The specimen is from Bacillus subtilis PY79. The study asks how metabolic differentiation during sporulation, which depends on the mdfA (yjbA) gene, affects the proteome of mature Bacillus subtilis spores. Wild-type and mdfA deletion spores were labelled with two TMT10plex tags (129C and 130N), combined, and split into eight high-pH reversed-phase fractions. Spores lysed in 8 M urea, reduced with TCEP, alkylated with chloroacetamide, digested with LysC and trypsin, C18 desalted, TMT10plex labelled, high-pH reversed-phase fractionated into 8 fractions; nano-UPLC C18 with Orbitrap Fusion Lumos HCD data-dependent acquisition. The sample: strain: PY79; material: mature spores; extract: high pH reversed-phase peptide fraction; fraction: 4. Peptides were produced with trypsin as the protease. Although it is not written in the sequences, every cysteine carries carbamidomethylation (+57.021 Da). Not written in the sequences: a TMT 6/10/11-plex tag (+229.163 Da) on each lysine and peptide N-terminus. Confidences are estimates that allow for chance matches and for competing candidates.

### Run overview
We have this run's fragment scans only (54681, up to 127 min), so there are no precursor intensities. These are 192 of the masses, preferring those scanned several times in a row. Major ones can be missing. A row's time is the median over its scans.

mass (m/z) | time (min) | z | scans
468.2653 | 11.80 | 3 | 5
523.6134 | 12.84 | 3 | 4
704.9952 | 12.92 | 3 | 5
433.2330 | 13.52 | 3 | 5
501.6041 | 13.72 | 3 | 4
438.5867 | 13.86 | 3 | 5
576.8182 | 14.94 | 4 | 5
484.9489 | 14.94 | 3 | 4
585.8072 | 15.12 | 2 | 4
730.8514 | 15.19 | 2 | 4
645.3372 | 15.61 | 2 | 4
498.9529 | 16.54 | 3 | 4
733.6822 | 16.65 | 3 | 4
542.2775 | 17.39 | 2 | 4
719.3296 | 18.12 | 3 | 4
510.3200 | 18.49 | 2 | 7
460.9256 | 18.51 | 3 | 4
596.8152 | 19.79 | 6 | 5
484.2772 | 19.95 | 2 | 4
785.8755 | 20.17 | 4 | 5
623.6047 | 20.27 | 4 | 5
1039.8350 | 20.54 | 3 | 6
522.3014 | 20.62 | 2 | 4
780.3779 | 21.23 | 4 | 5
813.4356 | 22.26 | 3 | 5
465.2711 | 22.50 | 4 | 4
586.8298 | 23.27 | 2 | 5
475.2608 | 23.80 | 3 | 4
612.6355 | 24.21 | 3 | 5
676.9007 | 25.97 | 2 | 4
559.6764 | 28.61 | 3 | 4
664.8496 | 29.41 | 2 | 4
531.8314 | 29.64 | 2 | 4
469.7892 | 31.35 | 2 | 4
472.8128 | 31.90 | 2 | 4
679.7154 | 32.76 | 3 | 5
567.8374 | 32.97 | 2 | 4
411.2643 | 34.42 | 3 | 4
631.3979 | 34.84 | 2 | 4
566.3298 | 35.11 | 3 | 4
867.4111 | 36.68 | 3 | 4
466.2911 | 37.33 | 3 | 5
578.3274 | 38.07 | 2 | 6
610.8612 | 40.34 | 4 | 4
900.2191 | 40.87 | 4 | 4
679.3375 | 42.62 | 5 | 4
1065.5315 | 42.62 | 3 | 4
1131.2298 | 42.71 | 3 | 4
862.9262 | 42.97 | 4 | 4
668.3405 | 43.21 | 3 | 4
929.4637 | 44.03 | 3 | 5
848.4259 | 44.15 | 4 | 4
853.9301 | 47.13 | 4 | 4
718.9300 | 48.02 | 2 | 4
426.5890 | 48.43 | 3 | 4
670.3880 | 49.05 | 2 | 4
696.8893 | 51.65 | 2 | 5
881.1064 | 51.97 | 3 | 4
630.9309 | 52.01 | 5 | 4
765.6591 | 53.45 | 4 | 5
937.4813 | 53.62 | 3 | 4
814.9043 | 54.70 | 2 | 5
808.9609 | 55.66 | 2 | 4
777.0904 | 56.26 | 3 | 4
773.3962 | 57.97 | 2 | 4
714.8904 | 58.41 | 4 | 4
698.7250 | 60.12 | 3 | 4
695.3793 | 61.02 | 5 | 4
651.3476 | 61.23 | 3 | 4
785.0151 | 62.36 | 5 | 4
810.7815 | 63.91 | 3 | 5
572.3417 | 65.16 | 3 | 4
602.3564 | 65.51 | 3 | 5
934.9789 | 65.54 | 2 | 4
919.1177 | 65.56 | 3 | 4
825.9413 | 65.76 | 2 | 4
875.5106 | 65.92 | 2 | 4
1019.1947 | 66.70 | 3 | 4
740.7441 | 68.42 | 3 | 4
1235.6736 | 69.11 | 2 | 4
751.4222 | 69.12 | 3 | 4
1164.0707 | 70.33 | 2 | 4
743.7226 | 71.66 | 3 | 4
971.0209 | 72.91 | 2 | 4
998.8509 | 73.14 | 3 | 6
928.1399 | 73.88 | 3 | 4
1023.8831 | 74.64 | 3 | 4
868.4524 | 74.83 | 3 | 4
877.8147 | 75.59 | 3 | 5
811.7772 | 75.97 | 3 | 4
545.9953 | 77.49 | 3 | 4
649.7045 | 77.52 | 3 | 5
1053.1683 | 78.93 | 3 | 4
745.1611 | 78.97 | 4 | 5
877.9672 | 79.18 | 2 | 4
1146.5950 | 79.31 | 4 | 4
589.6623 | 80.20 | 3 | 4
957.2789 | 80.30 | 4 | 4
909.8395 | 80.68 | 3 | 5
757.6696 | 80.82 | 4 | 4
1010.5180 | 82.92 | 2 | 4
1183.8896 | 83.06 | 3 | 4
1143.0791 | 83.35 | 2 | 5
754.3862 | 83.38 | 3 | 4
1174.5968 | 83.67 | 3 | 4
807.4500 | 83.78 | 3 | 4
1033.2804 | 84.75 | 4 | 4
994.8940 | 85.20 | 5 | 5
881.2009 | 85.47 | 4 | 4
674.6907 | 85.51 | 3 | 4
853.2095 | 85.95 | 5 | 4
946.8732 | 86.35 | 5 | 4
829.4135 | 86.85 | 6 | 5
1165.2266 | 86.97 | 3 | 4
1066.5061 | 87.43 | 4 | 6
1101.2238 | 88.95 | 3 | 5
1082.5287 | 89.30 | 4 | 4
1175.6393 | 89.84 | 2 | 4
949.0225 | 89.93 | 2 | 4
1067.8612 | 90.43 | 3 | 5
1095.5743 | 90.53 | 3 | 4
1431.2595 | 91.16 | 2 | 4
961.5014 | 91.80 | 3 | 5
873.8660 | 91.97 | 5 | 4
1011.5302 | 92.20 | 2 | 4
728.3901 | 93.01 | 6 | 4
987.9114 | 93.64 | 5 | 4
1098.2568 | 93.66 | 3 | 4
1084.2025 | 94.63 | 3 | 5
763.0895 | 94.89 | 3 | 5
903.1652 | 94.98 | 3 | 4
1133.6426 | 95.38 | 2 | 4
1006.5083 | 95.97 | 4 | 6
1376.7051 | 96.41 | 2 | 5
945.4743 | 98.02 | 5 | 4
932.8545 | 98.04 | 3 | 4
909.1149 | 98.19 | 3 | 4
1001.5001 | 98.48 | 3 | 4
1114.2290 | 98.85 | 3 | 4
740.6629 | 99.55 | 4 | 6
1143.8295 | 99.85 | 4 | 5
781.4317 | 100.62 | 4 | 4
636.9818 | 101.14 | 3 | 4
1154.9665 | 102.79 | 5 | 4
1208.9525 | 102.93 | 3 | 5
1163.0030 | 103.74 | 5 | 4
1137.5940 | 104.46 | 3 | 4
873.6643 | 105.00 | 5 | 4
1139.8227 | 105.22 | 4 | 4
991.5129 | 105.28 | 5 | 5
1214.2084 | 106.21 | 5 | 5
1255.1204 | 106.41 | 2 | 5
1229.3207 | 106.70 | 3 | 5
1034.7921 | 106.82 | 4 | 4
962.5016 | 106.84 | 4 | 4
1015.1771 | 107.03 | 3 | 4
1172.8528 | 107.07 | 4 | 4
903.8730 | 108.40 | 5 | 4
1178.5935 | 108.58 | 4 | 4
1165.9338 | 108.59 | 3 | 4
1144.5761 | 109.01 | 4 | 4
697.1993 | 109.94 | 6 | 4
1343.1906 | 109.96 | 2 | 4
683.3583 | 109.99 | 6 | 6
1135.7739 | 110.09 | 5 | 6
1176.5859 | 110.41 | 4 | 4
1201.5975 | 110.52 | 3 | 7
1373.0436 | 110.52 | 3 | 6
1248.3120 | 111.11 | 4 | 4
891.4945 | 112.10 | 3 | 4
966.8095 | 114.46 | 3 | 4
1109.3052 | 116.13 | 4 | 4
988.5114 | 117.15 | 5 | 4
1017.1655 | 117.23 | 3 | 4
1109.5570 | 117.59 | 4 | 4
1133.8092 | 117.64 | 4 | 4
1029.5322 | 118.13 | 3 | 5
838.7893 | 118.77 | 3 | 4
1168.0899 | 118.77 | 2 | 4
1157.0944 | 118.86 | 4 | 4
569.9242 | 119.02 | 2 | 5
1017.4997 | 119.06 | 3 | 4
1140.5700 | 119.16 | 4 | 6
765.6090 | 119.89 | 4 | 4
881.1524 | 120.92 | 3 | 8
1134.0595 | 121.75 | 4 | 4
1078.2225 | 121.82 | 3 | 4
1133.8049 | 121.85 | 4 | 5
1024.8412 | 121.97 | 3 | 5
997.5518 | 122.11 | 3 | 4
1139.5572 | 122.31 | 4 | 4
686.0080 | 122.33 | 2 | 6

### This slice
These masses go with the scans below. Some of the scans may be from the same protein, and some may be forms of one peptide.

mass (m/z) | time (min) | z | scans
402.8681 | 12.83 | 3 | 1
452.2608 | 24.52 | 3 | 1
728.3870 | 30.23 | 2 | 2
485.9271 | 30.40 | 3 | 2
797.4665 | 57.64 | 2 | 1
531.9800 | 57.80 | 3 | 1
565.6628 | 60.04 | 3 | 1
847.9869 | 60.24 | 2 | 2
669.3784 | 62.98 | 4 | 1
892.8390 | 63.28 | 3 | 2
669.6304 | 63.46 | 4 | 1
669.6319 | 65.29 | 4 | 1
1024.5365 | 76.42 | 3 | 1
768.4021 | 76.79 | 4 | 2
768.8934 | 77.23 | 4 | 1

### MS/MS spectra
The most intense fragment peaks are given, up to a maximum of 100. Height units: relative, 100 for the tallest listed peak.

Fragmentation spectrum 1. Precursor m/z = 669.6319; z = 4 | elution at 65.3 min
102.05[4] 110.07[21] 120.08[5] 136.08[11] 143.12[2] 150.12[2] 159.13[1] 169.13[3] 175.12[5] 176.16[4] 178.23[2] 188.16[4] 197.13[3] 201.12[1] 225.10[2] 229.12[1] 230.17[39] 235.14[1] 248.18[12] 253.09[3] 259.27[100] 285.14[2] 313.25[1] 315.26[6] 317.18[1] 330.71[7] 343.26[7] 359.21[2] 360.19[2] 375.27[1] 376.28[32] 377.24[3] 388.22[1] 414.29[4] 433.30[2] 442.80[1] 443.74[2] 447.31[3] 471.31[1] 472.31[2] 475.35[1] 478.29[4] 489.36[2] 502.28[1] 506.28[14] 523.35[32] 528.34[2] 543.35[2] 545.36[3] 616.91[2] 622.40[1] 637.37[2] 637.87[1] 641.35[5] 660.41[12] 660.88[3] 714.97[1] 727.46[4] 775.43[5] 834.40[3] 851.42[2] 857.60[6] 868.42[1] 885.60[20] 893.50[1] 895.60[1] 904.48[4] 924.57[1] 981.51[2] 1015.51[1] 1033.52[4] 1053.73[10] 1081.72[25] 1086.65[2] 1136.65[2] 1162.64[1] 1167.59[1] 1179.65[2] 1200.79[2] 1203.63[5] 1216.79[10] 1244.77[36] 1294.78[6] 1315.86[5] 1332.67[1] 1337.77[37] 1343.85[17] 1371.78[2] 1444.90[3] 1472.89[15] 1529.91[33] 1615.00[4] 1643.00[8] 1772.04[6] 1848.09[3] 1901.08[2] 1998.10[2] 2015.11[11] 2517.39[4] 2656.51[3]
Labelled peaks:
102.05	imm. E
110.07	imm. H
120.08	imm. F
136.08	imm. Y
169.13	int PV-CO
197.13	int PV
201.12	int VE-CO
225.10	int N[Deamidated]H-CO
229.12	int VE
230.17	cleaved tag
253.09	int N[Deamidated]H
285.14	int HF
315.26	a1
330.71	y3++
343.26	b1
360.19	int PVY
376.28	y1
388.22	y4++
414.29	b2
443.74	y5-H2O++
471.31	b3
523.35	y2
528.34	b4
543.35	int AGGK
660.41	y3
775.43	y4
857.60	a5
885.60	b5
904.48	y5
1015.51	y6-H2O
1033.52	y6
1053.73	a7
1081.72	b7
1203.63	y8
1216.79	a8
1244.77	b8
1315.86	a9
1332.67	y9
1343.85	b9
1444.90	a10
1472.89	b10
1529.91	b11
1615.00	a12
1643.00	b12
1772.04	b13
1901.08	b14
1998.10	b15-H2O
Proposed peptide: LAGGKPVYVEGLEEN[Deamidated]HFK
Confidence: 99%
Runners-up: n/a

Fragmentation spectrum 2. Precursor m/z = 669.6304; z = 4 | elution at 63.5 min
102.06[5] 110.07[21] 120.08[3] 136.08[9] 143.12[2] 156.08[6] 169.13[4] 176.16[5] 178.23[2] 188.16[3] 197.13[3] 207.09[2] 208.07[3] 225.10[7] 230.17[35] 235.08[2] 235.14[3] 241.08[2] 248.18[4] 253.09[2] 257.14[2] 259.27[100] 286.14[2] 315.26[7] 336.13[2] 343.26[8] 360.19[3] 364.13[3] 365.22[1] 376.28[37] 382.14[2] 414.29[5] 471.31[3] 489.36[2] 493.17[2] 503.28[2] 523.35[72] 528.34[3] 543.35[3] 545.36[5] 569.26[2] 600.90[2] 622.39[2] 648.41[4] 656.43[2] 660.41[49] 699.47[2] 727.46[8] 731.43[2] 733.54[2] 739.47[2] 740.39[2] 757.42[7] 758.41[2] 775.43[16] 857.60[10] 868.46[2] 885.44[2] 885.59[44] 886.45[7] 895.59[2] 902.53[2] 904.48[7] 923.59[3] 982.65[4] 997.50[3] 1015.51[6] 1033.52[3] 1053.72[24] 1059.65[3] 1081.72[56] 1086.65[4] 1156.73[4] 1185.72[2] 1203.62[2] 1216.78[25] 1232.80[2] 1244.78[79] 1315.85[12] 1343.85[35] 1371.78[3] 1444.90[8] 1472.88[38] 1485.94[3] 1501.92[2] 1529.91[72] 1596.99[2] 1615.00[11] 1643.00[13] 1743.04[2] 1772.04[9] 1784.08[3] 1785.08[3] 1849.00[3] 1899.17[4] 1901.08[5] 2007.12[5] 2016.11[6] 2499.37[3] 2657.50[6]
The same precursor as scan 1, but 2 min earlier. The peaks in common include scan 1's b14, y1, y2, y3, y4, y5, y6 and y8.
Labelled peaks:
102.06	imm. E
110.07	imm. H
120.08	imm. F
136.08	imm. Y
169.13	int PV-CO
197.13	int PV
225.10	int N[Deamidated]H-CO
230.17	cleaved tag
253.09	int N[Deamidated]H
286.14	int VEG
315.26	a1
343.26	b1
360.19	int PVY
364.13	int EN[Deamidated]H-H2O
376.28	y1
382.14	int EN[Deamidated]H
414.29	b2
471.31	b3
523.35	y2
528.34	b4
543.35	int AGGK
660.41	y3
757.42	y4-H2O
758.41	y4-NH3
775.43	y4
857.60	a5
885.59	b5
904.48	y5
982.65	b6
1015.51	y6-H2O
1033.52	y6
1053.72	a7
1081.72	b7
1203.62	y8
1216.78	a8
1244.78	b8
1315.85	a9
1343.85	b9
1501.92	a11
1529.91	b11
1615.00	a12
1643.00	b12
1772.04	b13
1901.08	b14
2016.11	b15
Proposed peptide: LAGGKPVYVEGLEEN[Deamidated]HFK
Confidence: 99%
Runners-up: n/a

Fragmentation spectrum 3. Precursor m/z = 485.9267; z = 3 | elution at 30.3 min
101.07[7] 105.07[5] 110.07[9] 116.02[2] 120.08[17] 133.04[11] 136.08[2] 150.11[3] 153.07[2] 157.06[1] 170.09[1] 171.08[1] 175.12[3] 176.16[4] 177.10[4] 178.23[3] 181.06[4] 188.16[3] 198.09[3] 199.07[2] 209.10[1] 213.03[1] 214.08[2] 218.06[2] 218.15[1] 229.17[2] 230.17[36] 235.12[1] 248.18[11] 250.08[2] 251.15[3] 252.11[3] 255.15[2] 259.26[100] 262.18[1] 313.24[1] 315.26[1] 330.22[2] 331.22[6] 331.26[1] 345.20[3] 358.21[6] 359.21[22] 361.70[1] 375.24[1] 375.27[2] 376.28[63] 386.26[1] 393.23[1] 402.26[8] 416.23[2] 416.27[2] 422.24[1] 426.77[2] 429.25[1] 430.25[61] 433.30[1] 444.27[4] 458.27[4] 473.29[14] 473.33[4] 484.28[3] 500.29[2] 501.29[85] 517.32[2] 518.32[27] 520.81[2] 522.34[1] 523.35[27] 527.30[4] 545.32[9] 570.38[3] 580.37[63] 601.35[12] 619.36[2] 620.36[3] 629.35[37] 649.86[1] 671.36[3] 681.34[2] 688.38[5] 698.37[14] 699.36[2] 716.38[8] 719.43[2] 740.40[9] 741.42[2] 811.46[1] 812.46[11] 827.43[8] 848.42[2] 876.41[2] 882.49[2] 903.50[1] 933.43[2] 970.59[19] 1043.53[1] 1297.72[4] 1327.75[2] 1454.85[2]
Labelled peaks:
101.07	imm. Q
120.08	imm. F
133.04	imm. C(cam)
218.06	int CG
230.17	cleaved tag
262.18	y2++
331.22	a1
359.21	b1
376.28	y1
402.26	a2
430.25	b2
473.29	a3
501.29	b3
523.35	y2
580.37	y3
601.35	a4
629.35	b4
688.38	a5
698.37	b5-H2O
716.38	b5
740.40	y4
827.43	y5
848.42	a6
876.41	b6
933.43	b7
Proposed peptide: EAAQSCGFK
Confidence: 99%
Runners-up: n/a

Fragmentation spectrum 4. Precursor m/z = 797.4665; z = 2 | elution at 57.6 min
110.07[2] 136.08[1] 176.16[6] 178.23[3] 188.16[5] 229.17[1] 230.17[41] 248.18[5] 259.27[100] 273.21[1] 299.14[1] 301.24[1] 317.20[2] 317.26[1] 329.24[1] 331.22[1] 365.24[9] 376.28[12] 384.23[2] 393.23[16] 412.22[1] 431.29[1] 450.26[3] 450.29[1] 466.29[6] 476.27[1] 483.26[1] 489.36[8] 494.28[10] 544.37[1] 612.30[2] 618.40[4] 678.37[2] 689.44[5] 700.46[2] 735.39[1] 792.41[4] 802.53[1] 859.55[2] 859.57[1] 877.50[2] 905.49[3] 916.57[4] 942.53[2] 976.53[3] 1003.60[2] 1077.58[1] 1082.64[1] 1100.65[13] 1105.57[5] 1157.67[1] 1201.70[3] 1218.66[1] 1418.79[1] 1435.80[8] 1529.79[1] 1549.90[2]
Labelled peaks:
136.08	imm. Y
230.17	cleaved tag
299.14	int PSGG
365.24	a1
376.28	y1
393.23	b1
412.22	int PSGGL
466.29	a2
476.27	b2-H2O
483.26	int PSGGLA
489.36	y2
494.28	b2
618.40	y3
678.37	b4
689.44	y4
735.39	b5
792.41	b6
802.53	y5
859.55	y6
877.50	a7
905.49	b7
916.57	y7
976.53	b8
1003.60	y8
1077.58	a9
1082.64	y9-H2O
1100.65	y9
1105.57	b9
1201.70	y10
1218.66	b10
Proposed peptide: YTPSGGLAELK
Confidence: 99%
Runners-up: n/a

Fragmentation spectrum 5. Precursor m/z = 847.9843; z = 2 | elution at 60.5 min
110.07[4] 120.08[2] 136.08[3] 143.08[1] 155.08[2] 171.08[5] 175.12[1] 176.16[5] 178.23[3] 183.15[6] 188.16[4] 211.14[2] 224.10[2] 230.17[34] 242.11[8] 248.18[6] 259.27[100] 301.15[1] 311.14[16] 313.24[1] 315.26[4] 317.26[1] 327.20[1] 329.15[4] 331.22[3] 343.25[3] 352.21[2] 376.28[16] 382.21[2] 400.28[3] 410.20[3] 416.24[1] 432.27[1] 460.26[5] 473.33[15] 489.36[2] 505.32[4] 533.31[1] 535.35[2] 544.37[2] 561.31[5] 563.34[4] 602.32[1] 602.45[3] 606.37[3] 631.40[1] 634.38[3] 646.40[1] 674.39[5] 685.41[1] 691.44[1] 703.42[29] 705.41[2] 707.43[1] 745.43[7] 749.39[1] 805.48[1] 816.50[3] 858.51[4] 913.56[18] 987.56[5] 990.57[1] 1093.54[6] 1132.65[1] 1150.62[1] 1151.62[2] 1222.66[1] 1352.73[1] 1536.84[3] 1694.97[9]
Labelled peaks:
136.08	imm. Y
230.17	cleaved tag
315.26	a1
343.25	b1
376.28	y1
400.28	b2
489.36	y2
535.35	a3
563.34	b3
602.45	y3
634.38	b4
705.41	b5
990.57	y7
1093.54	b9
1132.65	y9
1352.73	y11
1694.97	precursor
Proposed peptide: IGYAAGSEDIIK
Confidence: 90%
Runners-up: n/a

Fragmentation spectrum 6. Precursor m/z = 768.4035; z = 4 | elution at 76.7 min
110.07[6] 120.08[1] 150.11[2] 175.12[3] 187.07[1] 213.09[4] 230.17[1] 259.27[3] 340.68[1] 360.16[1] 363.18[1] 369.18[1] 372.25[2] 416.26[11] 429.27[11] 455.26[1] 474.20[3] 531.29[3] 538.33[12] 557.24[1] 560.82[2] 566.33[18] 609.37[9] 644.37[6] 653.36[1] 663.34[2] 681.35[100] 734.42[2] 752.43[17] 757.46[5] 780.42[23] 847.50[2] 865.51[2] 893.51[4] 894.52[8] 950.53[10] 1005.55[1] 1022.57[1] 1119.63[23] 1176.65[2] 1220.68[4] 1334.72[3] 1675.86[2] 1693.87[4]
Labelled peaks:
110.07	imm. H
120.08	imm. F
175.12	y1
187.07	int GE
213.09	int PD
230.17	cleaved tag
360.16	int PDF
363.18	int PQH
372.25	b2
416.26	y4
429.27	b3
474.20	int PDFN
531.29	y5
538.33	a4
560.82	b10++
566.33	b4
644.37	y6
653.36	a5
663.34	b5-H2O
681.35	b5
752.43	a6
757.46	y7
780.42	b6
865.51	a7
893.51	b7
894.52	y8
950.53	b8
1005.55	y9-NH3
1022.57	y9
1119.63	y10
1220.68	y11
1334.72	y12
1675.86	y15-H2O
1693.87	y15
Proposed peptide: AAGHDVIGLGAGEPDFNTPQHIIDAAVR
Confidence: 99%
Runners-up: n/a

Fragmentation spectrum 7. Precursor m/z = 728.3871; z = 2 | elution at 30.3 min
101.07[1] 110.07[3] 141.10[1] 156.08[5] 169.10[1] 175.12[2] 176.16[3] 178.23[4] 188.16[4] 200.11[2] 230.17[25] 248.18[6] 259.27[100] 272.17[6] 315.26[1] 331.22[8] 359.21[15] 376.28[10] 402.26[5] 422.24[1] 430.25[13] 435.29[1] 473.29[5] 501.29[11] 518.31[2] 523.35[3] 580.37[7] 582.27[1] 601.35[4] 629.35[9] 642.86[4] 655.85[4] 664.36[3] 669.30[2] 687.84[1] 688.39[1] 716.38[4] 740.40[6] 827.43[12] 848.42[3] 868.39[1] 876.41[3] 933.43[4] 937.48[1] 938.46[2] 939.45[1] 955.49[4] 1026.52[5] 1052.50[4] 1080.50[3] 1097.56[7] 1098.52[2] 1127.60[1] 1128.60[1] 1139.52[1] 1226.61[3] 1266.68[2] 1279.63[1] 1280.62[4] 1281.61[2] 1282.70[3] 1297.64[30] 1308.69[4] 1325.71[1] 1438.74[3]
The same neutral mass as scan 3, in a different charge state and at about the same time. The peaks in common include scan 3's b5, b6, b7, y1, y2, y3, y4 and y5.
Labelled peaks:
101.07	imm. Q
230.17	cleaved tag
331.22	a1
359.21	b1
376.28	y1
402.26	a2
430.25	b2
473.29	a3
501.29	b3
523.35	y2
580.37	y3
601.35	a4
629.35	b4
688.39	a5
716.38	b5
740.40	y4
827.43	y5
848.42	a6
876.41	b6
933.43	b7
937.48	y6-H2O
938.46	y6-NH3
955.49	y6
1026.52	y7
1052.50	a8
1080.50	b8
1097.56	y8
Proposed peptide: EAAQSCGFK
Confidence: 99%
Runners-up: n/a

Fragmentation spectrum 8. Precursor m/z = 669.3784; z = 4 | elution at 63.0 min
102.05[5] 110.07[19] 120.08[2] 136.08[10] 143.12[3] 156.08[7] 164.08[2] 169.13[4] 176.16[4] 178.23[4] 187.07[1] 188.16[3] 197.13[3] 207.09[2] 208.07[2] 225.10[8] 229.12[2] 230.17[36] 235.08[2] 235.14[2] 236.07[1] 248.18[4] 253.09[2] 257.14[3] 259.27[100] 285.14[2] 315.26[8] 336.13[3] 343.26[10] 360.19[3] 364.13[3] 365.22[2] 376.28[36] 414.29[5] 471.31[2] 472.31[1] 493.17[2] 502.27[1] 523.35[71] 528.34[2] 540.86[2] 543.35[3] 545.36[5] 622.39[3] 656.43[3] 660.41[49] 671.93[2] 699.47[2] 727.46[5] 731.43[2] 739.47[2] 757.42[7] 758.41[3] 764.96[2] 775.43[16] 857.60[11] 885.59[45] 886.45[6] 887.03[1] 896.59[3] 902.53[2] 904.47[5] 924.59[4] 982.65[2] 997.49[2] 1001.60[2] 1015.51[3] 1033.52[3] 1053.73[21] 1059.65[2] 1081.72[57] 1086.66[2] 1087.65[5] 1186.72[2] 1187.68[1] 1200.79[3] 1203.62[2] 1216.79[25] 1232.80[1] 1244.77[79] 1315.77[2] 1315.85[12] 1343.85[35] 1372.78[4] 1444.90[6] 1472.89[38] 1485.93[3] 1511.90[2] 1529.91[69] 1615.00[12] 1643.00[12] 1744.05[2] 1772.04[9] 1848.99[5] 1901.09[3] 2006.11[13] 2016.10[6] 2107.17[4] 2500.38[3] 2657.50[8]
Compared with scan 2, the neutral mass is about 1.01 Da lighter. Recurring here: scan 2's b9, b11, b12, b13, b14, y1, y2 and y3.
Labelled peaks:
102.05	imm. E
110.07	imm. H
120.08	imm. F
136.08	imm. Y
169.13	int PV-CO
187.07	int EG
197.13	int PV
229.12	int VE
230.17	cleaved tag
257.14	int HF-CO
285.14	int HF
315.26	a1
343.26	b1
360.19	int PVY
376.28	y1
414.29	b2
471.31	b3
472.31	int GGK
523.35	y2
528.34	b4
543.35	int AGGK
660.41	y3
757.42	y4-NH3
857.60	a5
885.59	b5
982.65	b6
1015.51	y6-NH3
1053.73	a7
1081.72	b7
1315.85	a9
1343.85	b9
1444.90	a10
1472.89	b10
1511.90	b11-H2O
1529.91	b11
1615.00	a12
1643.00	b12
1744.05	a13
1772.04	b13
1901.09	b14
Proposed peptide: LAGGKPVYVEGLEENHFK
Confidence: 90%
Runners-up: n/a

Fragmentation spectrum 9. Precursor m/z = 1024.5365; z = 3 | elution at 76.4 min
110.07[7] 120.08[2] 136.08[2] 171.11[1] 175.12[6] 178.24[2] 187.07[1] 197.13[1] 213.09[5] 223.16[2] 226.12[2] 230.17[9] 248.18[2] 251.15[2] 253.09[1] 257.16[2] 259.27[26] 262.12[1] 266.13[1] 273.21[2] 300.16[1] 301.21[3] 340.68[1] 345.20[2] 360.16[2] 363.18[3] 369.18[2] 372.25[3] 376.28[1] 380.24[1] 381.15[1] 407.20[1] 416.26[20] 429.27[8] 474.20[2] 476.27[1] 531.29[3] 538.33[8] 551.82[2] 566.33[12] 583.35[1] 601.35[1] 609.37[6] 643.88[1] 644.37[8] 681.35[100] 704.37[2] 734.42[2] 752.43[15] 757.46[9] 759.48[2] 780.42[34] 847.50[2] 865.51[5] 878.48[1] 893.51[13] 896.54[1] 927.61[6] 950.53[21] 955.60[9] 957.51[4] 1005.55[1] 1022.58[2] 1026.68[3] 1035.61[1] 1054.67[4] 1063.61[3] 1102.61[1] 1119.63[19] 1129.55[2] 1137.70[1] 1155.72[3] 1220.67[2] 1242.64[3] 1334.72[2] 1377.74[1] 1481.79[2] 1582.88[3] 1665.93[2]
Labelled peaks:
110.07	imm. H
120.08	imm. F
171.11	int IG
175.12	y1
187.07	int GE
213.09	int PD
223.16	int HI-CO
226.12	int PQ
230.17	cleaved tag
251.15	int HI
253.09	int HD
257.16	y2-NH3
262.12	int FN
266.13	int QH
273.21	a1
300.16	int IDA
301.21	b1
360.16	int PDF
363.18	int PQH
372.25	b2
381.15	int AGHD
416.26	y4
429.27	b3
474.20	int PDFN
531.29	y5
538.33	a4
551.82	b10-H2O++
566.33	b4
644.37	y6
681.35	b5
704.37	int PQHIID
752.43	a6
757.46	y7
780.42	b6
865.51	a7
893.51	b7
950.53	b8
1005.55	y9-NH3
1022.58	y9
1035.61	a9
1063.61	b9
1119.63	y10
1220.67	y11
1334.72	y12
1377.74	b13
1481.79	y13
Proposed peptide: AAGHDVIGLGAGEPDFNTPQHIIDAAVR isolated at M+1
Confidence: 99%
Runners-up: n/a

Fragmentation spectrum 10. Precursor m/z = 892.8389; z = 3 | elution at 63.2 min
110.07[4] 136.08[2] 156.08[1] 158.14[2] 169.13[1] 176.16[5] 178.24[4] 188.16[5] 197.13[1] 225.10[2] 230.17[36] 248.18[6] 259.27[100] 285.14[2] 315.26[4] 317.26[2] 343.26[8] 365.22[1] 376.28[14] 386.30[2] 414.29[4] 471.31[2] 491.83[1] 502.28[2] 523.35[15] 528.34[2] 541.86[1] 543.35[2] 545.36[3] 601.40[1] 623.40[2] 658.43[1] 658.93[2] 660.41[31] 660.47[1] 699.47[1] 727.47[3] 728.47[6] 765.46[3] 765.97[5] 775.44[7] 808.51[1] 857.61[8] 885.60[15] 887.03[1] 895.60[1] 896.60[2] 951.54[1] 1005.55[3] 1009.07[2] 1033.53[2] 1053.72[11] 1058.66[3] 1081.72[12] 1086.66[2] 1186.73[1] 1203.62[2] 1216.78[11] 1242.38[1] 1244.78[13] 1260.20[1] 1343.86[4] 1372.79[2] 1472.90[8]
Labelled peaks:
110.07	imm. H
136.08	imm. Y
230.17	cleaved tag
315.26	a1
343.26	b1
376.28	y1
386.30	a2
414.29	b2
471.31	b3
491.83	b6++
523.35	y2
528.34	b4
543.35	int AGGK
660.41	y3
765.46	b11++
765.97	b11++ isotope
775.44	y4
857.61	a5
885.60	b5
1033.53	y6
1053.72	a7
1081.72	b7
1203.62	y8
1244.78	b8
1343.86	b9
1472.90	b10
Proposed peptide: LAGGKPVYVEGLEEN[Deamidated]HFK isolated at M+1
Confidence: 90%
Runners-up: n/a

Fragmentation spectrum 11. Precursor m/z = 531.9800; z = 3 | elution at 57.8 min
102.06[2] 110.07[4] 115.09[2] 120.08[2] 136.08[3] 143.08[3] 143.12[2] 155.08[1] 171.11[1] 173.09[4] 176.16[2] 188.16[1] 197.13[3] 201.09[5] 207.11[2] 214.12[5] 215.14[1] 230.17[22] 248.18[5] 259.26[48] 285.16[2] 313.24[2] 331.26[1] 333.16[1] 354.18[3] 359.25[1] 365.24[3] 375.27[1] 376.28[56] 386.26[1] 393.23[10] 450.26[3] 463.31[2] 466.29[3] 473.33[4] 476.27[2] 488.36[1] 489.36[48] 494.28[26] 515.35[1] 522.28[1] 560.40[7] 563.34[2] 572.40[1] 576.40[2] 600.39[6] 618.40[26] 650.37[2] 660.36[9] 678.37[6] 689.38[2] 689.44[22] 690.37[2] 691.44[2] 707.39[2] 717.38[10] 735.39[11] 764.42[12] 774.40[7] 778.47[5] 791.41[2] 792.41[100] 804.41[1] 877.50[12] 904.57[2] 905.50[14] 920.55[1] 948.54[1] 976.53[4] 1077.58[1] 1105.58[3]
Same neutral mass as scan 4, at another charge and at about the same time. Recurring here: that scan's b6, b7, b8, b9, y1, y2, y3 and y4.
Labelled peaks:
102.06	imm. E
136.08	imm. Y
143.12	int GL-CO
171.11	int GL
173.09	int AE-CO
201.09	int AE
230.17	cleaved tag
359.25	y1-NH3
365.24	a1
376.28	y1
393.23	b1
466.29	a2
476.27	b2-H2O
489.36	y2
494.28	b2
563.34	a3
600.39	y3-H2O
618.40	y3
650.37	a4
660.36	b4-H2O
678.37	b4
689.44	y4
707.39	a5
717.38	b5-H2O
735.39	b5
764.42	a6
774.40	b6-H2O
792.41	b6
877.50	a7
905.50	b7
948.54	a8
976.53	b8
1077.58	a9
1105.58	b9
Proposed peptide: YTPSGGLAELK
Confidence: 99%
Runners-up: n/a

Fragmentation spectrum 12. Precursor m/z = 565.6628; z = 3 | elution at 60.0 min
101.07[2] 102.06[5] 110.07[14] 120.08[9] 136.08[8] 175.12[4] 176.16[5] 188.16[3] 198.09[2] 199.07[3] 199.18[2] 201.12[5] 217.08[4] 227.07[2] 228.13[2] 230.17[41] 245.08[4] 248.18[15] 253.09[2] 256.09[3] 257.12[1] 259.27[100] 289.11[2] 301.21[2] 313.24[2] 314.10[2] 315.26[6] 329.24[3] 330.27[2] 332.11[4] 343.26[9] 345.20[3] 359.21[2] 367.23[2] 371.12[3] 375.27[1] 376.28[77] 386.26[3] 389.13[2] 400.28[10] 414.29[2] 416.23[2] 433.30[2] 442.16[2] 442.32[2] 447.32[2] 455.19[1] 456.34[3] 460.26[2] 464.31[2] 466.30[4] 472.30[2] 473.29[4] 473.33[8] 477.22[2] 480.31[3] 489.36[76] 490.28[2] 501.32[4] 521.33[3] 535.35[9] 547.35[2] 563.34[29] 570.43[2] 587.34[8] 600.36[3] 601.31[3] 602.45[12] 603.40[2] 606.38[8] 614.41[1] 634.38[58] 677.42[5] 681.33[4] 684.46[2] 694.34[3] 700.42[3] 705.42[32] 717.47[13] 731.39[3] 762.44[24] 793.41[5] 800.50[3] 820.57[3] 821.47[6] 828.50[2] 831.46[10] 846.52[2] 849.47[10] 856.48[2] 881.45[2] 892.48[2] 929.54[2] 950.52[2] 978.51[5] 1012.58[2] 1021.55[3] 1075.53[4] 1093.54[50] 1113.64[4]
Same neutral mass as scan 5, at another charge and at about the same time. Shared peaks include that scan's b2, b3, b4, b5, b9, y1, y2 and y3.
Labelled peaks:
102.06	imm. E
136.08	imm. Y
199.07	int SE-H2O
217.08	int SE
227.07	int ED-H2O
230.17	cleaved tag
245.08	int ED
314.10	int SED-H2O
315.26	a1
332.11	int SED
343.26	b1
376.28	y1
389.13	int GSED
400.28	b2
489.36	y2
535.35	a3
563.34	b3
602.45	y3
606.38	a4
634.38	b4
677.42	a5
705.42	b5
717.47	y4
762.44	b6
821.47	a7
828.50	y5-H2O
831.46	b7-H2O
846.52	y5
849.47	b7
950.52	a8
978.51	b8
1075.53	b9-H2O
1093.54	b9
Proposed peptide: IGYAAGSEDIIK
Confidence: 99%
Runners-up: n/a

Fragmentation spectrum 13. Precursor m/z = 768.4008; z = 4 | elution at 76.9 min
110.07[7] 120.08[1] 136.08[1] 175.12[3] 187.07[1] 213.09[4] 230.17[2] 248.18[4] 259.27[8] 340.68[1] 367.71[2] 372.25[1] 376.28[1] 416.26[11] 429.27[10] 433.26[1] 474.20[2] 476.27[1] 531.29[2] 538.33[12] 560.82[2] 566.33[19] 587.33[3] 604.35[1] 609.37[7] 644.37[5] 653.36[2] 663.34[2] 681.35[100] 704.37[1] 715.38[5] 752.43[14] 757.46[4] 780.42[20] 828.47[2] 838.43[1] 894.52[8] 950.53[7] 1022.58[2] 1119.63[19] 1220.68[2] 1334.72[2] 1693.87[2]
The same precursor as scan 6 and at about the same time. Recurring here: that scan's y6, y7, y8, y9, y10, y11, y12 and y15.
Labelled peaks:
110.07	imm. H
120.08	imm. F
175.12	y1
187.07	int GE
213.09	int PD
230.17	cleaved tag
372.25	b2
416.26	y4
429.27	b3
474.20	int PDFN
531.29	y5
538.33	a4
560.82	b10++
566.33	b4
644.37	y6
653.36	a5
663.34	b5-H2O
681.35	b5
704.37	int PQHIID
752.43	a6
757.46	y7
780.42	b6
838.43	y15-H2O++
894.52	y8
950.53	b8
1022.58	y9
1119.63	y10
1220.68	y11
1334.72	y12
1693.87	y15
Proposed peptide: AAGHDVIGLGAGEPDFNTPQHIIDAAVR
Confidence: 99%
Runners-up: n/a

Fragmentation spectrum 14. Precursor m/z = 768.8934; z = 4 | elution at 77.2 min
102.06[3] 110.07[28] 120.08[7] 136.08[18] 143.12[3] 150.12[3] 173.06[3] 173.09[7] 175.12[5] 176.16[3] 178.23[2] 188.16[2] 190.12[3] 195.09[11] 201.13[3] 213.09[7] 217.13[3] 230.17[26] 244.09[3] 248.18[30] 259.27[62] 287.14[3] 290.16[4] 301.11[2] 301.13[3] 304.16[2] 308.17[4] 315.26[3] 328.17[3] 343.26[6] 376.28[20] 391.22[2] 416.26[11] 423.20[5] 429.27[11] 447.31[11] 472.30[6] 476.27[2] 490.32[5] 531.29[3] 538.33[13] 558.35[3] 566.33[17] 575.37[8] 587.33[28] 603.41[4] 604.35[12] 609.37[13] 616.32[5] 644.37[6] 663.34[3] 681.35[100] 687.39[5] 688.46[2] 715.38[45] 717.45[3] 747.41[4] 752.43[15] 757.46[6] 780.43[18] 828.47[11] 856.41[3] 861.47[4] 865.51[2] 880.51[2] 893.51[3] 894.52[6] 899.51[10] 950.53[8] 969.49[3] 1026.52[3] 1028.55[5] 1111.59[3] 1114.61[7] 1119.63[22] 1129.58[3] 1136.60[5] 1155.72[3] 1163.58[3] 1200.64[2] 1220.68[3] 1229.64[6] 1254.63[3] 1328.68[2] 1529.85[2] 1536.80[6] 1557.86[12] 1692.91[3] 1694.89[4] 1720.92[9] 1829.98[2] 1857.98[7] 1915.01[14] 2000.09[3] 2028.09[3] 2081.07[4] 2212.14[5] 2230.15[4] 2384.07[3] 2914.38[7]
Labelled peaks:
102.06	imm. E
110.07	imm. H
120.08	imm. F
175.12	y1
230.17	cleaved tag
416.26	y4
429.27	b3
531.29	y5
538.33	a4
566.33	b4
644.37	y6
663.34	b5-H2O
681.35	b5
757.46	y7
865.51	a7
893.51	b7
894.52	y8
950.53	b8
1119.63	y10
1220.68	y11
Proposed peptide: AAGHDVIGLGAGEPDFN[Deamidated]TPQHIIDAAVR isolated at M+1
Confidence: 90%
Runners-up: n/a

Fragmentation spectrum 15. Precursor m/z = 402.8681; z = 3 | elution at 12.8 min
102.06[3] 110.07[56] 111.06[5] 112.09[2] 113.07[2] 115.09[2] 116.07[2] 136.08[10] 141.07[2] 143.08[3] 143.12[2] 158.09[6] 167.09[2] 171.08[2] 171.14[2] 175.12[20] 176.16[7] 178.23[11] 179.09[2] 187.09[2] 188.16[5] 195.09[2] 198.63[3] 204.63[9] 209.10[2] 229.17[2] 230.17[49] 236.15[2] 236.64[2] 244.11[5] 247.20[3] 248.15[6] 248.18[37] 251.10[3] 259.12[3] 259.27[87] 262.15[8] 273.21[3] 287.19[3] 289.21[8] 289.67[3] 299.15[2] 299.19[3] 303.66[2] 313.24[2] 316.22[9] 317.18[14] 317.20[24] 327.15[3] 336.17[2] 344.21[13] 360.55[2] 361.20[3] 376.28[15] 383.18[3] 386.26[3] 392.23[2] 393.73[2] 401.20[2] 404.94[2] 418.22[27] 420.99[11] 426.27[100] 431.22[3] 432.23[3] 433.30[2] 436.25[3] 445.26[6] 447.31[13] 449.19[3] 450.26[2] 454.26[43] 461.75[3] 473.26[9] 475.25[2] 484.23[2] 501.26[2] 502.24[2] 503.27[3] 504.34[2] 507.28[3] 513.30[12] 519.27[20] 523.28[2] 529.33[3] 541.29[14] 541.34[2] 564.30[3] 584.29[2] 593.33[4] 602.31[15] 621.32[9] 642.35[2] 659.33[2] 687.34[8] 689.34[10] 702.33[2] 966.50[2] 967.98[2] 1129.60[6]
Labelled peaks:
110.07	imm. H
112.09	imm. R-NH3
158.09	y1-NH3
175.12	y1
230.17	cleaved tag
244.11	int GW
262.15	b3-H2O++
289.21	a1
317.20	b1
361.20	y2
401.20	y3-NH3
418.22	y3
426.27	a2
436.25	b2-H2O
454.26	b2
501.26	y4-H2O
502.24	y4-NH3
513.30	a3
519.27	y4
523.28	b3-H2O
541.29	b3
602.31	y5-CH4SO
689.34	y6-CH4SO
Proposed peptide: SHSM[Oxidation]TGWR
Confidence: 99%
Runners-up: n/a

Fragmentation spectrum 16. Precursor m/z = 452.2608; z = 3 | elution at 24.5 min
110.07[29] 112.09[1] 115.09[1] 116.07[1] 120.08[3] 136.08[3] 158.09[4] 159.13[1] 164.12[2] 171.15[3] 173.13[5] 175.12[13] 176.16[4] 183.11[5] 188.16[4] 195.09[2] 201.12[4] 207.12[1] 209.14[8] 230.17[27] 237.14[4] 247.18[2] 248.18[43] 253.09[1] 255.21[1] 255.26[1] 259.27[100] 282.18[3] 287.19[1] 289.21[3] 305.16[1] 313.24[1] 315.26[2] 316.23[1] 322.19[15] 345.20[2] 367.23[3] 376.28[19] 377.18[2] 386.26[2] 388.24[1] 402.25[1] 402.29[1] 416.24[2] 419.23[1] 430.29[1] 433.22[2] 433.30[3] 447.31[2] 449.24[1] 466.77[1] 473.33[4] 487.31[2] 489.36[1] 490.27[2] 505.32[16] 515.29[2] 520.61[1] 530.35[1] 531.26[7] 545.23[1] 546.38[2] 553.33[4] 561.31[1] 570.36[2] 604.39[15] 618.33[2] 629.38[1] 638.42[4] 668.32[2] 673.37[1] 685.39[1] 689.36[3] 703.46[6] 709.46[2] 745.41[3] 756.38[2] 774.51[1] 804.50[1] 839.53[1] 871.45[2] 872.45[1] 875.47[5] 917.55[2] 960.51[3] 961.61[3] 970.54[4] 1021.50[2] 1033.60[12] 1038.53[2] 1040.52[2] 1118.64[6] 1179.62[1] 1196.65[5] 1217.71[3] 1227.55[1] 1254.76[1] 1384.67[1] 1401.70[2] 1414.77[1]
Labelled peaks:
110.07	imm. H
112.09	imm. R-NH3
158.09	y1-NH3
175.12	y1
230.17	cleaved tag
367.23	b1
377.18	y3
490.27	y4
553.33	b3
618.33	y5
689.36	y6
872.45	y8-NH3
970.54	y9-H2O
Proposed peptide: HVSIAQLSDR
Confidence: 90%
Runners-up: n/a

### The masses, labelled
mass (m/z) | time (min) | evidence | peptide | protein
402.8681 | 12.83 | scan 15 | SHSM[Oxidation]TGWR | aspB (or a close relative)
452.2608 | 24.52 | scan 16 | HVSIAQLSDR | aspB
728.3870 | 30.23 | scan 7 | EAAQSCGFK | aspB
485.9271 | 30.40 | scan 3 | EAAQSCGFK | aspB
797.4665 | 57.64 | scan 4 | YTPSGGLAELK | aspB
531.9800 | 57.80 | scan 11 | YTPSGGLAELK | aspB
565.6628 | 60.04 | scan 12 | IGYAAGSEDIIK | aspB
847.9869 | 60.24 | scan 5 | IGYAAGSEDIIK | aspB
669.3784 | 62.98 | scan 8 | LAGGKPVYVEGLEENHFK | aspB
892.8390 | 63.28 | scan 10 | LAGGKPVYVEGLEEN[Deamidated]HFK isolated at M+1 | aspB
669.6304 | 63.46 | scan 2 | LAGGKPVYVEGLEEN[Deamidated]HFK | aspB
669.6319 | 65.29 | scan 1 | LAGGKPVYVEGLEEN[Deamidated]HFK | aspB
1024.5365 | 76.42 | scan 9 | AAGHDVIGLGAGEPDFNTPQHIIDAAVR isolated at M+1 | aspB
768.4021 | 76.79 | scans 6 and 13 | AAGHDVIGLGAGEPDFNTPQHIIDAAVR | aspB
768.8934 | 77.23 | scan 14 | AAGHDVIGLGAGEPDFN[Deamidated]TPQHIIDAAVR isolated at M+1 | aspB

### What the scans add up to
- Scans 1, 2, 3, 4, 5, 6, 7, 8, 9, 10, 11, 12, 13, 14, 15 and 16: 7 peptides of Aspartate aminotransferase (aspB, P53001). These scans cover residues 27-54, 63-73, 133-150, 215-224, 238-257 and 330-338 of its 393 residues. 1 of the peptides could also come from a close relative.